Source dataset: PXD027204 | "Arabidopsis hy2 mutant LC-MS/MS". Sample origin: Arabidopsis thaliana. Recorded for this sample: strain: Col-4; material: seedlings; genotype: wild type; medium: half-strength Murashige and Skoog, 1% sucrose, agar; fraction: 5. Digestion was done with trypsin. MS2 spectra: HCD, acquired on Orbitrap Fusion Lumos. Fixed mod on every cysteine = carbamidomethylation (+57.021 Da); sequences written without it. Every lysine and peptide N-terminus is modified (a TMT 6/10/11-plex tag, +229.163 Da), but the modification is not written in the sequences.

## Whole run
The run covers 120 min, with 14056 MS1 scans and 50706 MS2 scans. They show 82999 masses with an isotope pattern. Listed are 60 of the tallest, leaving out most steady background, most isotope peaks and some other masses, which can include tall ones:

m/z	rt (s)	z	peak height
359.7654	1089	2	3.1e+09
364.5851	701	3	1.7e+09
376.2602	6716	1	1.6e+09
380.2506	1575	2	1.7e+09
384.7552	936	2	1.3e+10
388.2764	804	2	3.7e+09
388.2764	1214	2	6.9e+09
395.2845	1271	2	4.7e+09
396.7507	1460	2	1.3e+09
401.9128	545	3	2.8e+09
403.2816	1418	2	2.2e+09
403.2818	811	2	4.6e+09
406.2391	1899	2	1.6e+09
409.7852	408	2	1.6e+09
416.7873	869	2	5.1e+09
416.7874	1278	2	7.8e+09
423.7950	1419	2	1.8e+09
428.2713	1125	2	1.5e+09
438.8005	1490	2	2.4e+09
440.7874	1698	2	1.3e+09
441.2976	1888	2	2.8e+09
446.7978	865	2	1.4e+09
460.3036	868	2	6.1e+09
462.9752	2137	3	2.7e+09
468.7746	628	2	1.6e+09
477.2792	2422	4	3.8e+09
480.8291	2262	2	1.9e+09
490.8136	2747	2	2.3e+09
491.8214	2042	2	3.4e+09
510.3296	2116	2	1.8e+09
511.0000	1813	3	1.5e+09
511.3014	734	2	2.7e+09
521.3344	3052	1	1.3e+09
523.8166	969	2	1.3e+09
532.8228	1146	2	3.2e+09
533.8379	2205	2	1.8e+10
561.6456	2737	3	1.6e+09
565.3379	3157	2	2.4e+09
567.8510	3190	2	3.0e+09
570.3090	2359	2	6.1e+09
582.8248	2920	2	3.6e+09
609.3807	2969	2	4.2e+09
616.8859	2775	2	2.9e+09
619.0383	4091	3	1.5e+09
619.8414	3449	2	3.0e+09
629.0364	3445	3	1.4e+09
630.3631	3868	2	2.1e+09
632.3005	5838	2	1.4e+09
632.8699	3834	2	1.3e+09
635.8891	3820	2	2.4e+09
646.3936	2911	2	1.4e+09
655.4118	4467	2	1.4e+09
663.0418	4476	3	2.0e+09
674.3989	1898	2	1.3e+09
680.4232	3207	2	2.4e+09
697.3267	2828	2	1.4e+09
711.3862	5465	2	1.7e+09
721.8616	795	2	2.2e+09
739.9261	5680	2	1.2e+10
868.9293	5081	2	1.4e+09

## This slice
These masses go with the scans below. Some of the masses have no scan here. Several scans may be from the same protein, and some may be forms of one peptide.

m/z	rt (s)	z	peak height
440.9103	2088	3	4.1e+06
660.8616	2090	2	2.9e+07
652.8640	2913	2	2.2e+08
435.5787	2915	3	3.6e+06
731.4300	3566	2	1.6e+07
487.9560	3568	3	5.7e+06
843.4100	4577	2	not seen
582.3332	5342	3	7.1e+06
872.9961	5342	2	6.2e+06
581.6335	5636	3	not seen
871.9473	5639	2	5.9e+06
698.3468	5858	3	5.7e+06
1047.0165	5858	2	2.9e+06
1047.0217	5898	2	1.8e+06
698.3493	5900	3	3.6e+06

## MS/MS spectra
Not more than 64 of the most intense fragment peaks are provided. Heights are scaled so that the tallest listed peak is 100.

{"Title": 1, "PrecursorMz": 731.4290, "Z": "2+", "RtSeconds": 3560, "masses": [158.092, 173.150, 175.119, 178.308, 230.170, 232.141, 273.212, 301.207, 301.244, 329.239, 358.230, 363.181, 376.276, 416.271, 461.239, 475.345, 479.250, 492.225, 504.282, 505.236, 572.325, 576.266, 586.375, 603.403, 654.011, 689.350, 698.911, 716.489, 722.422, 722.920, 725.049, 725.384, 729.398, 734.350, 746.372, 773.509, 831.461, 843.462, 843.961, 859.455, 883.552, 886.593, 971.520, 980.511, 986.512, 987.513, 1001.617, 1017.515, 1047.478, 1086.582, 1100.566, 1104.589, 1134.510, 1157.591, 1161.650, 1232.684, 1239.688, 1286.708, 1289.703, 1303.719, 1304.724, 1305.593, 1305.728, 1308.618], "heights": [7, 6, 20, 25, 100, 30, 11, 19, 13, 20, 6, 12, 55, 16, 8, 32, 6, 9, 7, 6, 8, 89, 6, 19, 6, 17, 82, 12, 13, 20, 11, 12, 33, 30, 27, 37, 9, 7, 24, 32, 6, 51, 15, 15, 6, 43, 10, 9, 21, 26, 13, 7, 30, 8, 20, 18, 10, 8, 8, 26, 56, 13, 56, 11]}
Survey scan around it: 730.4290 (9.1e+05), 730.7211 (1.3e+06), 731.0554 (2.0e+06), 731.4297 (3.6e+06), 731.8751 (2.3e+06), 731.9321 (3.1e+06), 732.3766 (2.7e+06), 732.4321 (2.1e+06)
Ranking:
1. ACDLGLQVK	99%
Annotated peaks: 376.276 is y1, 475.345 is y2, 603.403 is y3, 716.489 is y4, 773.509 is y5, 886.593 is y6, 1001.617 is y7, 1161.650 is y8, 301.207 is b1, 461.239 is b2, 576.266 is b3, 689.350 is b4, 746.372 is b5, 859.455 is b6, 987.513 is b7, 1086.582 is b8, 586.375 is y3-NH3, 572.325 is y8-H2O²⁺, 273.212 is a1, 831.461 is a6, 722.422 is p-H2O²⁺, 722.920 is p-NH3²⁺, 230.170 is tag ion

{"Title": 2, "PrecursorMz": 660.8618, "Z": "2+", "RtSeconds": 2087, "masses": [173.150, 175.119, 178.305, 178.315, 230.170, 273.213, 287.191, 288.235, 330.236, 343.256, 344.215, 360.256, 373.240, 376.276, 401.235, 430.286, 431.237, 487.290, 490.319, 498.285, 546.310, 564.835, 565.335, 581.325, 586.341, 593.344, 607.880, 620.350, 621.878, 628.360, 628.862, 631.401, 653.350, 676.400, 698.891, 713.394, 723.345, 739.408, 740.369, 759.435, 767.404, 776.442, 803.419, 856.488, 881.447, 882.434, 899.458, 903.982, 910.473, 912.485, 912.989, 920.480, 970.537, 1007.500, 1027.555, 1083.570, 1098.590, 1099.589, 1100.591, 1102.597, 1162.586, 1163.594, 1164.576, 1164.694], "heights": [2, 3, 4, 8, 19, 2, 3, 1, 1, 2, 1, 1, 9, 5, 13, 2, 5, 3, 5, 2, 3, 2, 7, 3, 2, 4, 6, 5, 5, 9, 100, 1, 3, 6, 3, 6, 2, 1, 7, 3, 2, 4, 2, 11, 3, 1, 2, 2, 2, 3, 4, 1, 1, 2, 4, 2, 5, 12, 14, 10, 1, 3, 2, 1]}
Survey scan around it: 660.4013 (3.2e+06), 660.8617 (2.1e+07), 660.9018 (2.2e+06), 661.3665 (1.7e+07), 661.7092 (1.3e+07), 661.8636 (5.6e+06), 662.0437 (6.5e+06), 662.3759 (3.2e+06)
Ranking:
1. GNPM[Oxidation]WNK	90%
Annotated peaks: 376.276 is y1, 490.319 is y2, 676.400 is y3, 920.480 is y5, 287.191 is b1, 401.235 is b2, 498.285 is b3, 759.435 is y4-CH4SO, 856.488 is y5-CH4SO, 970.537 is y6-CH4SO, 581.325 is b4-CH4SO, 767.404 is b5-CH4SO, 881.447 is b6-CH4SO, 373.240 is a2, 628.862 is p-CH4SO²⁺, 230.170 is tag ion

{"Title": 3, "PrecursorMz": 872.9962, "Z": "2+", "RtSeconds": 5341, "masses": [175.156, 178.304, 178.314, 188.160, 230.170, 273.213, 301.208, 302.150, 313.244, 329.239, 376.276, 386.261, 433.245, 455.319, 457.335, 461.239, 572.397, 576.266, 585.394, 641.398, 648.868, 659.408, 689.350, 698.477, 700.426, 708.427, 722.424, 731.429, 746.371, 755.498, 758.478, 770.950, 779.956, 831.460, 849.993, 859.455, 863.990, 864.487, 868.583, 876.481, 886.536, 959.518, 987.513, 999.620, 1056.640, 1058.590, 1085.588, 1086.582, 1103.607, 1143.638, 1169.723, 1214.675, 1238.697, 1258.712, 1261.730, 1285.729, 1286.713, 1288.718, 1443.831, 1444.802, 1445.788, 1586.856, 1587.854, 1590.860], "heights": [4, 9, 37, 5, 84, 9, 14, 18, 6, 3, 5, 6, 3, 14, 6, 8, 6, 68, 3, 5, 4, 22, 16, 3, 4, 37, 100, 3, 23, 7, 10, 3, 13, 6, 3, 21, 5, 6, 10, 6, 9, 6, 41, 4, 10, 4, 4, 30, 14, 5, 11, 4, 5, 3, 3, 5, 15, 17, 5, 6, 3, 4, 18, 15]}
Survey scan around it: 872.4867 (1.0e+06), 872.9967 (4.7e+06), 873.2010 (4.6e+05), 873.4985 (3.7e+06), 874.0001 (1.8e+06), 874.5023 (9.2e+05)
Compared with scan 1, the neutral mass is about 283.13 Da heavier. Shared peaks include that scan's b1, b2, b3, b4, b5, b6, b7 and b8. Shifted by that mass: scan 1's y1 to 659.408 (y3 here), y2 to 758.478 (y4 here), y3 to 886.536 (y5 here), y4 to 999.620 (y6 here), y5 to 1056.640 (y7 here).
Ranking:
1. ACDLGLQVKPW	99%
Annotated peaks: 302.150 is y2, 659.408 is y3, 758.478 is y4, 886.536 is y5, 999.620 is y6, 1056.640 is y7, 1169.723 is y8, 301.208 is b1, 461.239 is b2, 576.266 is b3, 689.350 is b4, 746.371 is b5, 859.455 is b6, 987.513 is b7, 1086.582 is b8, 1443.831 is b9, 722.424 is b9²⁺, 770.950 is b10²⁺, 641.398 is y3-H2O, 273.213 is a1, 433.245 is a2, 831.460 is a6, 959.518 is a7, 1058.590 is a8, 863.990 is p-H2O²⁺, 864.487 is p-NH3²⁺, 455.319 is int(KP), 457.335 is int(VK), 585.394 is int(QVK), 698.477 is int(LQVK), 230.170 is tag ion

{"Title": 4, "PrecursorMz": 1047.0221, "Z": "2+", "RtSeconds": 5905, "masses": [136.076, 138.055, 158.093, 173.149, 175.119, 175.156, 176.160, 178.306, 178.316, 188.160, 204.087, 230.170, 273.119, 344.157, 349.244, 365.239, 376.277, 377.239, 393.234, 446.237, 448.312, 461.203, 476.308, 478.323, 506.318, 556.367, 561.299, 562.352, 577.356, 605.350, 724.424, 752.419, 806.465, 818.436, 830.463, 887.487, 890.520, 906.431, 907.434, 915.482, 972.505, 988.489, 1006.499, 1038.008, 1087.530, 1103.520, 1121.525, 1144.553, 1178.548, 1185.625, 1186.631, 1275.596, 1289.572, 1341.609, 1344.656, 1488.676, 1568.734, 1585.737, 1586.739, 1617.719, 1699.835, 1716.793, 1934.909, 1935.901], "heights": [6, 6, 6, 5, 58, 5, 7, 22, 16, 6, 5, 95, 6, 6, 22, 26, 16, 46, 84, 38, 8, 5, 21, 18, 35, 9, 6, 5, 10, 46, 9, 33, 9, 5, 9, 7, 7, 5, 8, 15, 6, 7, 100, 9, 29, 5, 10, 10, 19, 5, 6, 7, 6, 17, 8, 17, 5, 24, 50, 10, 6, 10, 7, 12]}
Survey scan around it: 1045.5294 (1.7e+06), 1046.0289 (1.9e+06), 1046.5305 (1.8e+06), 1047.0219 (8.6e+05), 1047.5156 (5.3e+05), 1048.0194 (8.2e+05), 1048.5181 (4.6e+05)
Ranking:
1. FVEFYGN[Deamidated]GMSGLSLADR	90%
Annotated peaks: 175.119 is y1, 561.299 is y5, 818.436 is y8, 1006.499 is y10, 1121.525 is y11, 1178.548 is y12, 1341.609 is y13, 1488.676 is y14, 1617.719 is y15, 1716.793 is y16, 377.239 is b1, 476.308 is b2, 605.350 is b3, 752.419 is b4, 915.482 is b5, 972.505 is b6, 1087.530 is b7, 1144.553 is b8, 1275.596 is b9, 158.093 is y1-NH3, 273.119 is y2-NH3, 344.157 is y3-NH3, 988.489 is y10-H2O, 1103.520 is y11-H2O, 349.244 is a1, 448.312 is a2, 577.356 is a3, 724.424 is a4, 887.487 is a5, 1038.008 is p-H2O²⁺, 136.076 is imm Y, 230.170 is tag ion

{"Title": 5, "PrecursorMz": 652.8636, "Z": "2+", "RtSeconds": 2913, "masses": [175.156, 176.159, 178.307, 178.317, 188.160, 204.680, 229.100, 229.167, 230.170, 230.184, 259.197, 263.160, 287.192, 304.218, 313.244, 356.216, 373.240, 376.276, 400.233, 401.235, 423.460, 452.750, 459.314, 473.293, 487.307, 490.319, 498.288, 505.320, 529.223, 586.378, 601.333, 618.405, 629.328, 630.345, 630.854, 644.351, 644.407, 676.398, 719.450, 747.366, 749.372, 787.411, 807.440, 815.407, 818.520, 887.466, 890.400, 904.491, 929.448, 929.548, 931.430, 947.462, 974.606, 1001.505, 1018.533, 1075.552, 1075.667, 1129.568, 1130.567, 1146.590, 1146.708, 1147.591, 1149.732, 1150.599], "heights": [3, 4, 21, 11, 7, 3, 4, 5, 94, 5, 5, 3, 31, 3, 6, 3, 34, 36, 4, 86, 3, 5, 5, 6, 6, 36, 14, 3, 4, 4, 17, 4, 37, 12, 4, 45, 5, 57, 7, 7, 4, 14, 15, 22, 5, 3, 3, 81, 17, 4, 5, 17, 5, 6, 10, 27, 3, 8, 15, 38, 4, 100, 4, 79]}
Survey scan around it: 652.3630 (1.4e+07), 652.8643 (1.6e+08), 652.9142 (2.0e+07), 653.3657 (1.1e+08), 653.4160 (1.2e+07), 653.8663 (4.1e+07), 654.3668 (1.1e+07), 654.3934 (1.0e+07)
Relative to scan 2, this peptide measures about 16.00 Da lighter. The peaks in common include scan 2's b1, b2, b3, y1, y2 and y3. Shifted by that mass: scan 2's y5 to 904.491.
Ranking:
1. GNPMWNK	99%
Annotated peaks: 376.276 is y1, 490.319 is y2, 676.398 is y3, 807.440 is y4, 904.491 is y5, 452.750 is y5²⁺, 1018.533 is y6, 287.192 is b1, 401.235 is b2, 498.288 is b3, 629.328 is b4, 815.407 is b5, 929.448 is b6, 473.293 is y2-NH3, 887.466 is y5-NH3, 1001.505 is y6-NH3, 259.197 is a1, 373.240 is a2, 601.333 is a4, 787.411 is a5, 644.351 is p-NH3²⁺, 229.100 is int(PM), 529.223 is int(NPMW), 230.170 is tag ion
Probable co-eluting peptide: TGVVTIEK [z=2] - 487.307 is b3, 505.320 is y2, 586.378 is b4, 618.405 is y3, 719.450 is y4, 818.520 is y5, 929.548 is b7, 974.606 is y7

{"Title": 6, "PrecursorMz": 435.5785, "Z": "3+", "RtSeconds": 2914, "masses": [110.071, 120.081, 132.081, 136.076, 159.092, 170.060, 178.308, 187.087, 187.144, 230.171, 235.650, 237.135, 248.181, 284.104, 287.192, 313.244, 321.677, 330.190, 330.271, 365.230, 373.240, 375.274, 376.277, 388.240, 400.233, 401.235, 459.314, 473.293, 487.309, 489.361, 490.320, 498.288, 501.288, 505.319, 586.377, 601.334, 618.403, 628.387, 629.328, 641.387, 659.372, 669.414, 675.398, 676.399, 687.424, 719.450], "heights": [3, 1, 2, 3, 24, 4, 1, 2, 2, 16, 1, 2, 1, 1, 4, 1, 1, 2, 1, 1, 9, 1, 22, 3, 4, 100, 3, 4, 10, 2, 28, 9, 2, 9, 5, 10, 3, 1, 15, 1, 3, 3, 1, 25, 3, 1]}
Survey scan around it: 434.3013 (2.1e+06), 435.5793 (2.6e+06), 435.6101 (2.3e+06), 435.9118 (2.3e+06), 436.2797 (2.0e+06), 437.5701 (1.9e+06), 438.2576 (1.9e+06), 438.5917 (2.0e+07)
Same neutral mass as scan 5, in a different charge state and at about the same time. Recurring here: scan 5's b1, b2, b3, b4, y1, y2 and y3.
Ranking:
1. GNPMWNK	99%
Annotated peaks: 376.277 is y1, 490.320 is y2, 676.399 is y3, 287.192 is b1, 401.235 is b2, 498.288 is b3, 629.328 is b4, 473.293 is y2-NH3, 659.372 is y3-NH3, 330.190 is y3-NH3²⁺, 373.240 is a2, 601.334 is a4, 159.092 is imm W, 230.171 is tag ion

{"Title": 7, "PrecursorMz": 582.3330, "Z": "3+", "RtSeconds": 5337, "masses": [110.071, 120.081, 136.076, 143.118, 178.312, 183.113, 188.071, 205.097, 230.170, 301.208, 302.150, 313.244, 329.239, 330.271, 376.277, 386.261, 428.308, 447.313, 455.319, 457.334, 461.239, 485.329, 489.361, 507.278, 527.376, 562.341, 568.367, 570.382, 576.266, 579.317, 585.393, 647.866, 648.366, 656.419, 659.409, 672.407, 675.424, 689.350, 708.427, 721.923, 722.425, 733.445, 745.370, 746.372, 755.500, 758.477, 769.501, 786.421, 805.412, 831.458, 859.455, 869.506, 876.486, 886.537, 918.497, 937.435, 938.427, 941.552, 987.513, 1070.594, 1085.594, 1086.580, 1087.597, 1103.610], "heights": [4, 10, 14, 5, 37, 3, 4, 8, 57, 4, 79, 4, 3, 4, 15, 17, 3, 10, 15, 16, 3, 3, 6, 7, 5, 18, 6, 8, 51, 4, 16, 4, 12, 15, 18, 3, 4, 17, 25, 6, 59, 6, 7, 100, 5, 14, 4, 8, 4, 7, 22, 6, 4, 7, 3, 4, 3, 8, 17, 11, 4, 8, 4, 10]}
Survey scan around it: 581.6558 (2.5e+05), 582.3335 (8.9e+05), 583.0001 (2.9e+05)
The same neutral mass as scan 3, in a different charge state and at about the same time. Shared peaks include scan 3's b6, b7, b8, b9²⁺, y2, y3, y4 and y5.
Ranking:
1. ACDLGLQVKPW	99%
Annotated peaks: 205.097 is y1, 302.150 is y2, 659.409 is y3, 758.477 is y4, 886.537 is y5, 301.208 is b1, 461.239 is b2, 576.266 is b3, 689.350 is b4, 746.372 is b5, 859.455 is b6, 987.513 is b7, 1086.580 is b8, 722.425 is b9²⁺, 869.506 is y5-NH3, 831.458 is a6, 455.319 is int(KP), 457.334 is int(VK), 585.393 is int(QVK), 230.170 is tag ion

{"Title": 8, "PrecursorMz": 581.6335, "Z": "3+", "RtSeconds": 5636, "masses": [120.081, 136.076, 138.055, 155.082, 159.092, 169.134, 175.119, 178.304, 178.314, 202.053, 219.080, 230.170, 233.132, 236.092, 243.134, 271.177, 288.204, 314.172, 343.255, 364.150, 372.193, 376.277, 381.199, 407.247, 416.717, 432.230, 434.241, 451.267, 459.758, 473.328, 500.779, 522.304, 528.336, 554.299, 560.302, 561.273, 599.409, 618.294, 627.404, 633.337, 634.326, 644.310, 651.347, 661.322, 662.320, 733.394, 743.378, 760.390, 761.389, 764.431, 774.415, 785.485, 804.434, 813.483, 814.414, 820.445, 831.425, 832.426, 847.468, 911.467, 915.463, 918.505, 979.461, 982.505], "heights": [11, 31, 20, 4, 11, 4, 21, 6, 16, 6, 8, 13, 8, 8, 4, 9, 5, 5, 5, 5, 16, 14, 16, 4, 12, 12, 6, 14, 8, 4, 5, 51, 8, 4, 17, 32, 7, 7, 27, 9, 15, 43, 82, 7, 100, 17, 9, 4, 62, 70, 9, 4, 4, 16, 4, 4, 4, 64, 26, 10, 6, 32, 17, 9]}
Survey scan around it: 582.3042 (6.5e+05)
Ranking:
1. SDETVAM[Oxidation]IEAYLR	99%
Annotated peaks: 175.119 is y1, 288.204 is y2, 451.267 is y3, 522.304 is y4, 651.347 is y5, 764.431 is y6, 911.467 is y7, 982.505 is y8, 432.230 is b2, 561.273 is b3, 662.320 is b4, 761.389 is b5, 832.426 is b6, 979.461 is b7, 271.177 is y2-NH3, 434.241 is y3-NH3, 633.337 is y5-H2O, 634.326 is y5-NH3, 847.468 is y7-CH4SO, 918.505 is y8-CH4SO, 644.310 is b4-H2O, 743.378 is b5-H2O, 814.414 is b6-H2O, 915.463 is b7-CH4SO, 733.394 is a5, 804.434 is a6, 560.302 is p-CH4SO³⁺, 219.080 is int(AM[Oxidation]), 243.134 is int(IE), 314.172 is int(IEA), 364.150 is int(EAY), 136.076 is imm Y, 230.170 is tag ion

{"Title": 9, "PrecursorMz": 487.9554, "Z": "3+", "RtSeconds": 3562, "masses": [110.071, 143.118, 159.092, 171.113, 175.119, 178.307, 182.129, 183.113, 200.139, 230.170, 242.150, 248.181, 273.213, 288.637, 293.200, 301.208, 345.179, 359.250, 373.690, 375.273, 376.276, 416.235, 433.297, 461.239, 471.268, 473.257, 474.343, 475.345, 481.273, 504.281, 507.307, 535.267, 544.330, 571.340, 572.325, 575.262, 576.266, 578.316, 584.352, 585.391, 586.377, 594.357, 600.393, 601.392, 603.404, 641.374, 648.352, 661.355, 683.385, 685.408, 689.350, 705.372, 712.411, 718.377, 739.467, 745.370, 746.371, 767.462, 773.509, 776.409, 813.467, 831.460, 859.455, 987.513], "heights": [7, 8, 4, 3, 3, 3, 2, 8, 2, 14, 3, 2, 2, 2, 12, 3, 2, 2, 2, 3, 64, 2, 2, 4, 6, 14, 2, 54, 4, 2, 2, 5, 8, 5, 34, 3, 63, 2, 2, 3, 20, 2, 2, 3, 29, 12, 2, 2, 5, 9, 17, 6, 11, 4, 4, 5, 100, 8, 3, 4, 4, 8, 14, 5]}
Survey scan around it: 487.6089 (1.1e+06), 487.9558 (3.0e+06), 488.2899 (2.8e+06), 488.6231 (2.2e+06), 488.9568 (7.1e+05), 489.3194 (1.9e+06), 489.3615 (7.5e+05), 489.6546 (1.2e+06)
The same neutral mass as scan 1, at another charge and at about the same time. Recurring here: that scan's b4, b5, b6, b7, y1, y2, y3 and y5.
Ranking:
1. ACDLGLQVK	99%
Annotated peaks: 376.276 is y1, 475.345 is y2, 603.404 is y3, 773.509 is y5, 301.208 is b1, 461.239 is b2, 576.266 is b3, 689.350 is b4, 746.371 is b5, 859.455 is b6, 987.513 is b7, 359.250 is y1-NH3, 585.391 is y3-H2O, 586.377 is y3-NH3, 572.325 is y8-H2O²⁺, 273.213 is a1, 661.355 is a4, 718.377 is a5, 831.460 is a6, 143.118 is int(LG-CO), 171.113 is int(LG), 242.150 is int(LQ), 230.170 is tag ion

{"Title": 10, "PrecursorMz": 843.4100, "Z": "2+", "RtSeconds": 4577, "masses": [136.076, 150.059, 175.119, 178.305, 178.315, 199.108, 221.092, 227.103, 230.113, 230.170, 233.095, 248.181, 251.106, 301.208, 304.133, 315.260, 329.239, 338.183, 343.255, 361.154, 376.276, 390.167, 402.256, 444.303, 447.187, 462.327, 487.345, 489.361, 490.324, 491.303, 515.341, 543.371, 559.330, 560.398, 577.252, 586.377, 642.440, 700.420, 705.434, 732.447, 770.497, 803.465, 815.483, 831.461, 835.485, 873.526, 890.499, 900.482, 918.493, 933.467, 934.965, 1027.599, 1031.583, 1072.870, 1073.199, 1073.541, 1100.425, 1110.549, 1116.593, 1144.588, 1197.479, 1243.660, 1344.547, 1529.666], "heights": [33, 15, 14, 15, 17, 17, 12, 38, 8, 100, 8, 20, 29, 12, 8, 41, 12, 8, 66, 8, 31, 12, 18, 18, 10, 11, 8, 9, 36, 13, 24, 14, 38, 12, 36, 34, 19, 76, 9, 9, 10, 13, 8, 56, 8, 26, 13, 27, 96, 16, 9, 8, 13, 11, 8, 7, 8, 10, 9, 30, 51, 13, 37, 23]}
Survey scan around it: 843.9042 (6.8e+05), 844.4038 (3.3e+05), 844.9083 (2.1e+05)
Ranking:
1. ATIANMSPEYGATM	99%
Annotated peaks: 150.059 is y1, 251.106 is y2, 301.208 is b1, 402.256 is b2, 515.341 is b3, 586.377 is b4, 700.420 is b5, 831.461 is b6, 918.493 is b7, 1144.588 is b9, 233.095 is y2-H2O, 304.133 is y3-H2O, 361.154 is y4-H2O, 900.482 is b7-H2O, 487.345 is a3, 803.465 is a6, 890.499 is a7, 1116.593 is a9, 230.113 is int(GAT), 390.167 is int(PEY), 447.187 is int(PEYG), 136.076 is imm Y, 230.170 is tag ion

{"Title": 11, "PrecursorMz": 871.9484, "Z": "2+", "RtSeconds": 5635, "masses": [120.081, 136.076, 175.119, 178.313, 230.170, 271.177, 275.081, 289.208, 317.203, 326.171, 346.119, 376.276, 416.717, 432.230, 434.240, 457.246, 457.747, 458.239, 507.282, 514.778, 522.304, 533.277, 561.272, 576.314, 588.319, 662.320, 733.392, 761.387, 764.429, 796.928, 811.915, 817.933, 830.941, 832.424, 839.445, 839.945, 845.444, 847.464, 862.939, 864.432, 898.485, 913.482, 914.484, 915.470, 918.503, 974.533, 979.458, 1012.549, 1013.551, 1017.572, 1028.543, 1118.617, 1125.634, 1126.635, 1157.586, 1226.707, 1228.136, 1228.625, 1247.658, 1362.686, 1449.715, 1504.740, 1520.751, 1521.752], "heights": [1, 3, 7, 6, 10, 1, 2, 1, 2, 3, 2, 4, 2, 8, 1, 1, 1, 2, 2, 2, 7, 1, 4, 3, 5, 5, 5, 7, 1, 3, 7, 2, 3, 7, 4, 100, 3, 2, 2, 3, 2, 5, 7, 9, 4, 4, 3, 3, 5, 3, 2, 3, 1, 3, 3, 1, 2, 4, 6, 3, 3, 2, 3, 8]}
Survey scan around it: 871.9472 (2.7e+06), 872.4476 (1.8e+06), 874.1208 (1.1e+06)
Same neutral mass as scan 8, in a different charge state and at about the same time. Recurring here: that scan's b3, b4, b5, b6, b7, y1, y4 and y6.
Ranking:
1. SDETVAM[Oxidation]IEAYLR	99%
Annotated peaks: 175.119 is y1, 522.304 is y4, 764.429 is y6, 317.203 is b1, 432.230 is b2, 561.272 is b3, 662.320 is b4, 761.387 is b5, 832.424 is b6, 979.458 is b7, 271.177 is y2-NH3, 434.240 is y3-NH3, 847.464 is y7-CH4SO, 918.503 is y8-CH4SO, 1017.572 is y9-CH4SO, 1118.617 is y10-CH4SO, 1247.658 is y11-CH4SO, 1362.686 is y12-CH4SO, 1028.543 is b8-CH4SO, 1157.586 is b9-CH4SO, 1228.625 is b10-CH4SO, 289.208 is a1, 533.277 is a3, 733.392 is a5, 839.945 is p-CH4SO²⁺, 862.939 is p-H2O²⁺, 136.076 is imm Y, 230.170 is tag ion

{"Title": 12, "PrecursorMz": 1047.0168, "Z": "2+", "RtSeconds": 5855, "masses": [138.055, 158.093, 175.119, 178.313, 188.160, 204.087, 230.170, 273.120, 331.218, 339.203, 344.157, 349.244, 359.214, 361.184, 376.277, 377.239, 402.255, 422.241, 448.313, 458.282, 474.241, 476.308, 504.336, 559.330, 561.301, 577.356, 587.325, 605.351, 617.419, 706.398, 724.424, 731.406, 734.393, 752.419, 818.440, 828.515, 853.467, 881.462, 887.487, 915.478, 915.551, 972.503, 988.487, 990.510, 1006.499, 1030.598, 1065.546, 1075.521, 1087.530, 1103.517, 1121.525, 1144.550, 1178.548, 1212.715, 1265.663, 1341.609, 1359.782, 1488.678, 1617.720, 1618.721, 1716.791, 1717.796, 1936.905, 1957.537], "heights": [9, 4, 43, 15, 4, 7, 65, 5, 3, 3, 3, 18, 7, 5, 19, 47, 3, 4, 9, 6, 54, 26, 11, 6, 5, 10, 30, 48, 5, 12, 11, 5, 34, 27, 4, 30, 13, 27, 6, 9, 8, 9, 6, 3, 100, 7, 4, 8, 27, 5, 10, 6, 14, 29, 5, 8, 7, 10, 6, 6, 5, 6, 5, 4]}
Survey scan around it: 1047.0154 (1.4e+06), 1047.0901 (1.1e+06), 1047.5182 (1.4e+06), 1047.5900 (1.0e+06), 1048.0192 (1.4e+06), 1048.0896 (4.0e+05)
The same precursor as scan 4. The peaks in common include that scan's y8, y10, y11, y12, y13, y14, y15 and y16.
Ranking:
1. FVEFYGN[Deamidated]GMSGLSLADR	99%
Annotated peaks: 175.119 is y1, 361.184 is y3, 561.301 is y5, 731.406 is y7, 818.440 is y8, 1006.499 is y10, 1121.525 is y11, 1178.548 is y12, 1341.609 is y13, 1488.678 is y14, 1617.720 is y15, 1716.791 is y16, 377.239 is b1, 476.308 is b2, 605.351 is b3, 752.419 is b4, 915.478 is b5, 972.503 is b6, 1087.530 is b7, 1144.550 is b8, 158.093 is y1-NH3, 273.120 is y2-NH3, 344.157 is y3-NH3, 988.487 is y10-H2O, 1103.517 is y11-H2O, 349.244 is a1, 448.313 is a2, 577.356 is a3, 724.424 is a4, 887.487 is a5, 230.170 is tag ion, 1618.721 is y15 13C, 1717.796 is y16 13C

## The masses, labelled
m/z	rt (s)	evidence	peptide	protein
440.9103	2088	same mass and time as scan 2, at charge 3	GNPM[Oxidation]WNK	ACO3
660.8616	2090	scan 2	GNPM[Oxidation]WNK	ACO3
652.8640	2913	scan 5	GNPMWNK	ACO3
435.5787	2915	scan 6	GNPMWNK	ACO3
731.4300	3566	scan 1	ACDLGLQVK	ACO3
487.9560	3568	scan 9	ACDLGLQVK	ACO3
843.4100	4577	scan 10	ATIANMSPEYGATM	ACO3 (or a close relative)
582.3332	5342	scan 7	ACDLGLQVKPW	ACO3
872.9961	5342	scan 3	ACDLGLQVKPW	ACO3
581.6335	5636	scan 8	SDETVAM[Oxidation]IEAYLR	ACO3
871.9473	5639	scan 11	SDETVAM[Oxidation]IEAYLR	ACO3
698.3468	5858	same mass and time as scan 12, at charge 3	FVEFYGN[Deamidated]GMSGLSLADR	ACO3
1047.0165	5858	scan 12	FVEFYGN[Deamidated]GMSGLSLADR	ACO3
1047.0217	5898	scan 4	FVEFYGN[Deamidated]GMSGLSLADR	ACO3
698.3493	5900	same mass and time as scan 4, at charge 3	FVEFYGN[Deamidated]GMSGLSLADR	ACO3

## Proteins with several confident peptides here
- Scans 1, 2, 3, 4, 5, 6, 7, 8, 9, 10, 11 and 12: 6 peptides of Aconitate hydratase 3, mitochondrial (ACO3, Q9SIB9). These scans cover residues 373-403, 422-434, 552-562 and 715-721 of its 990 residues. 1 of the peptides could also come from a close relative.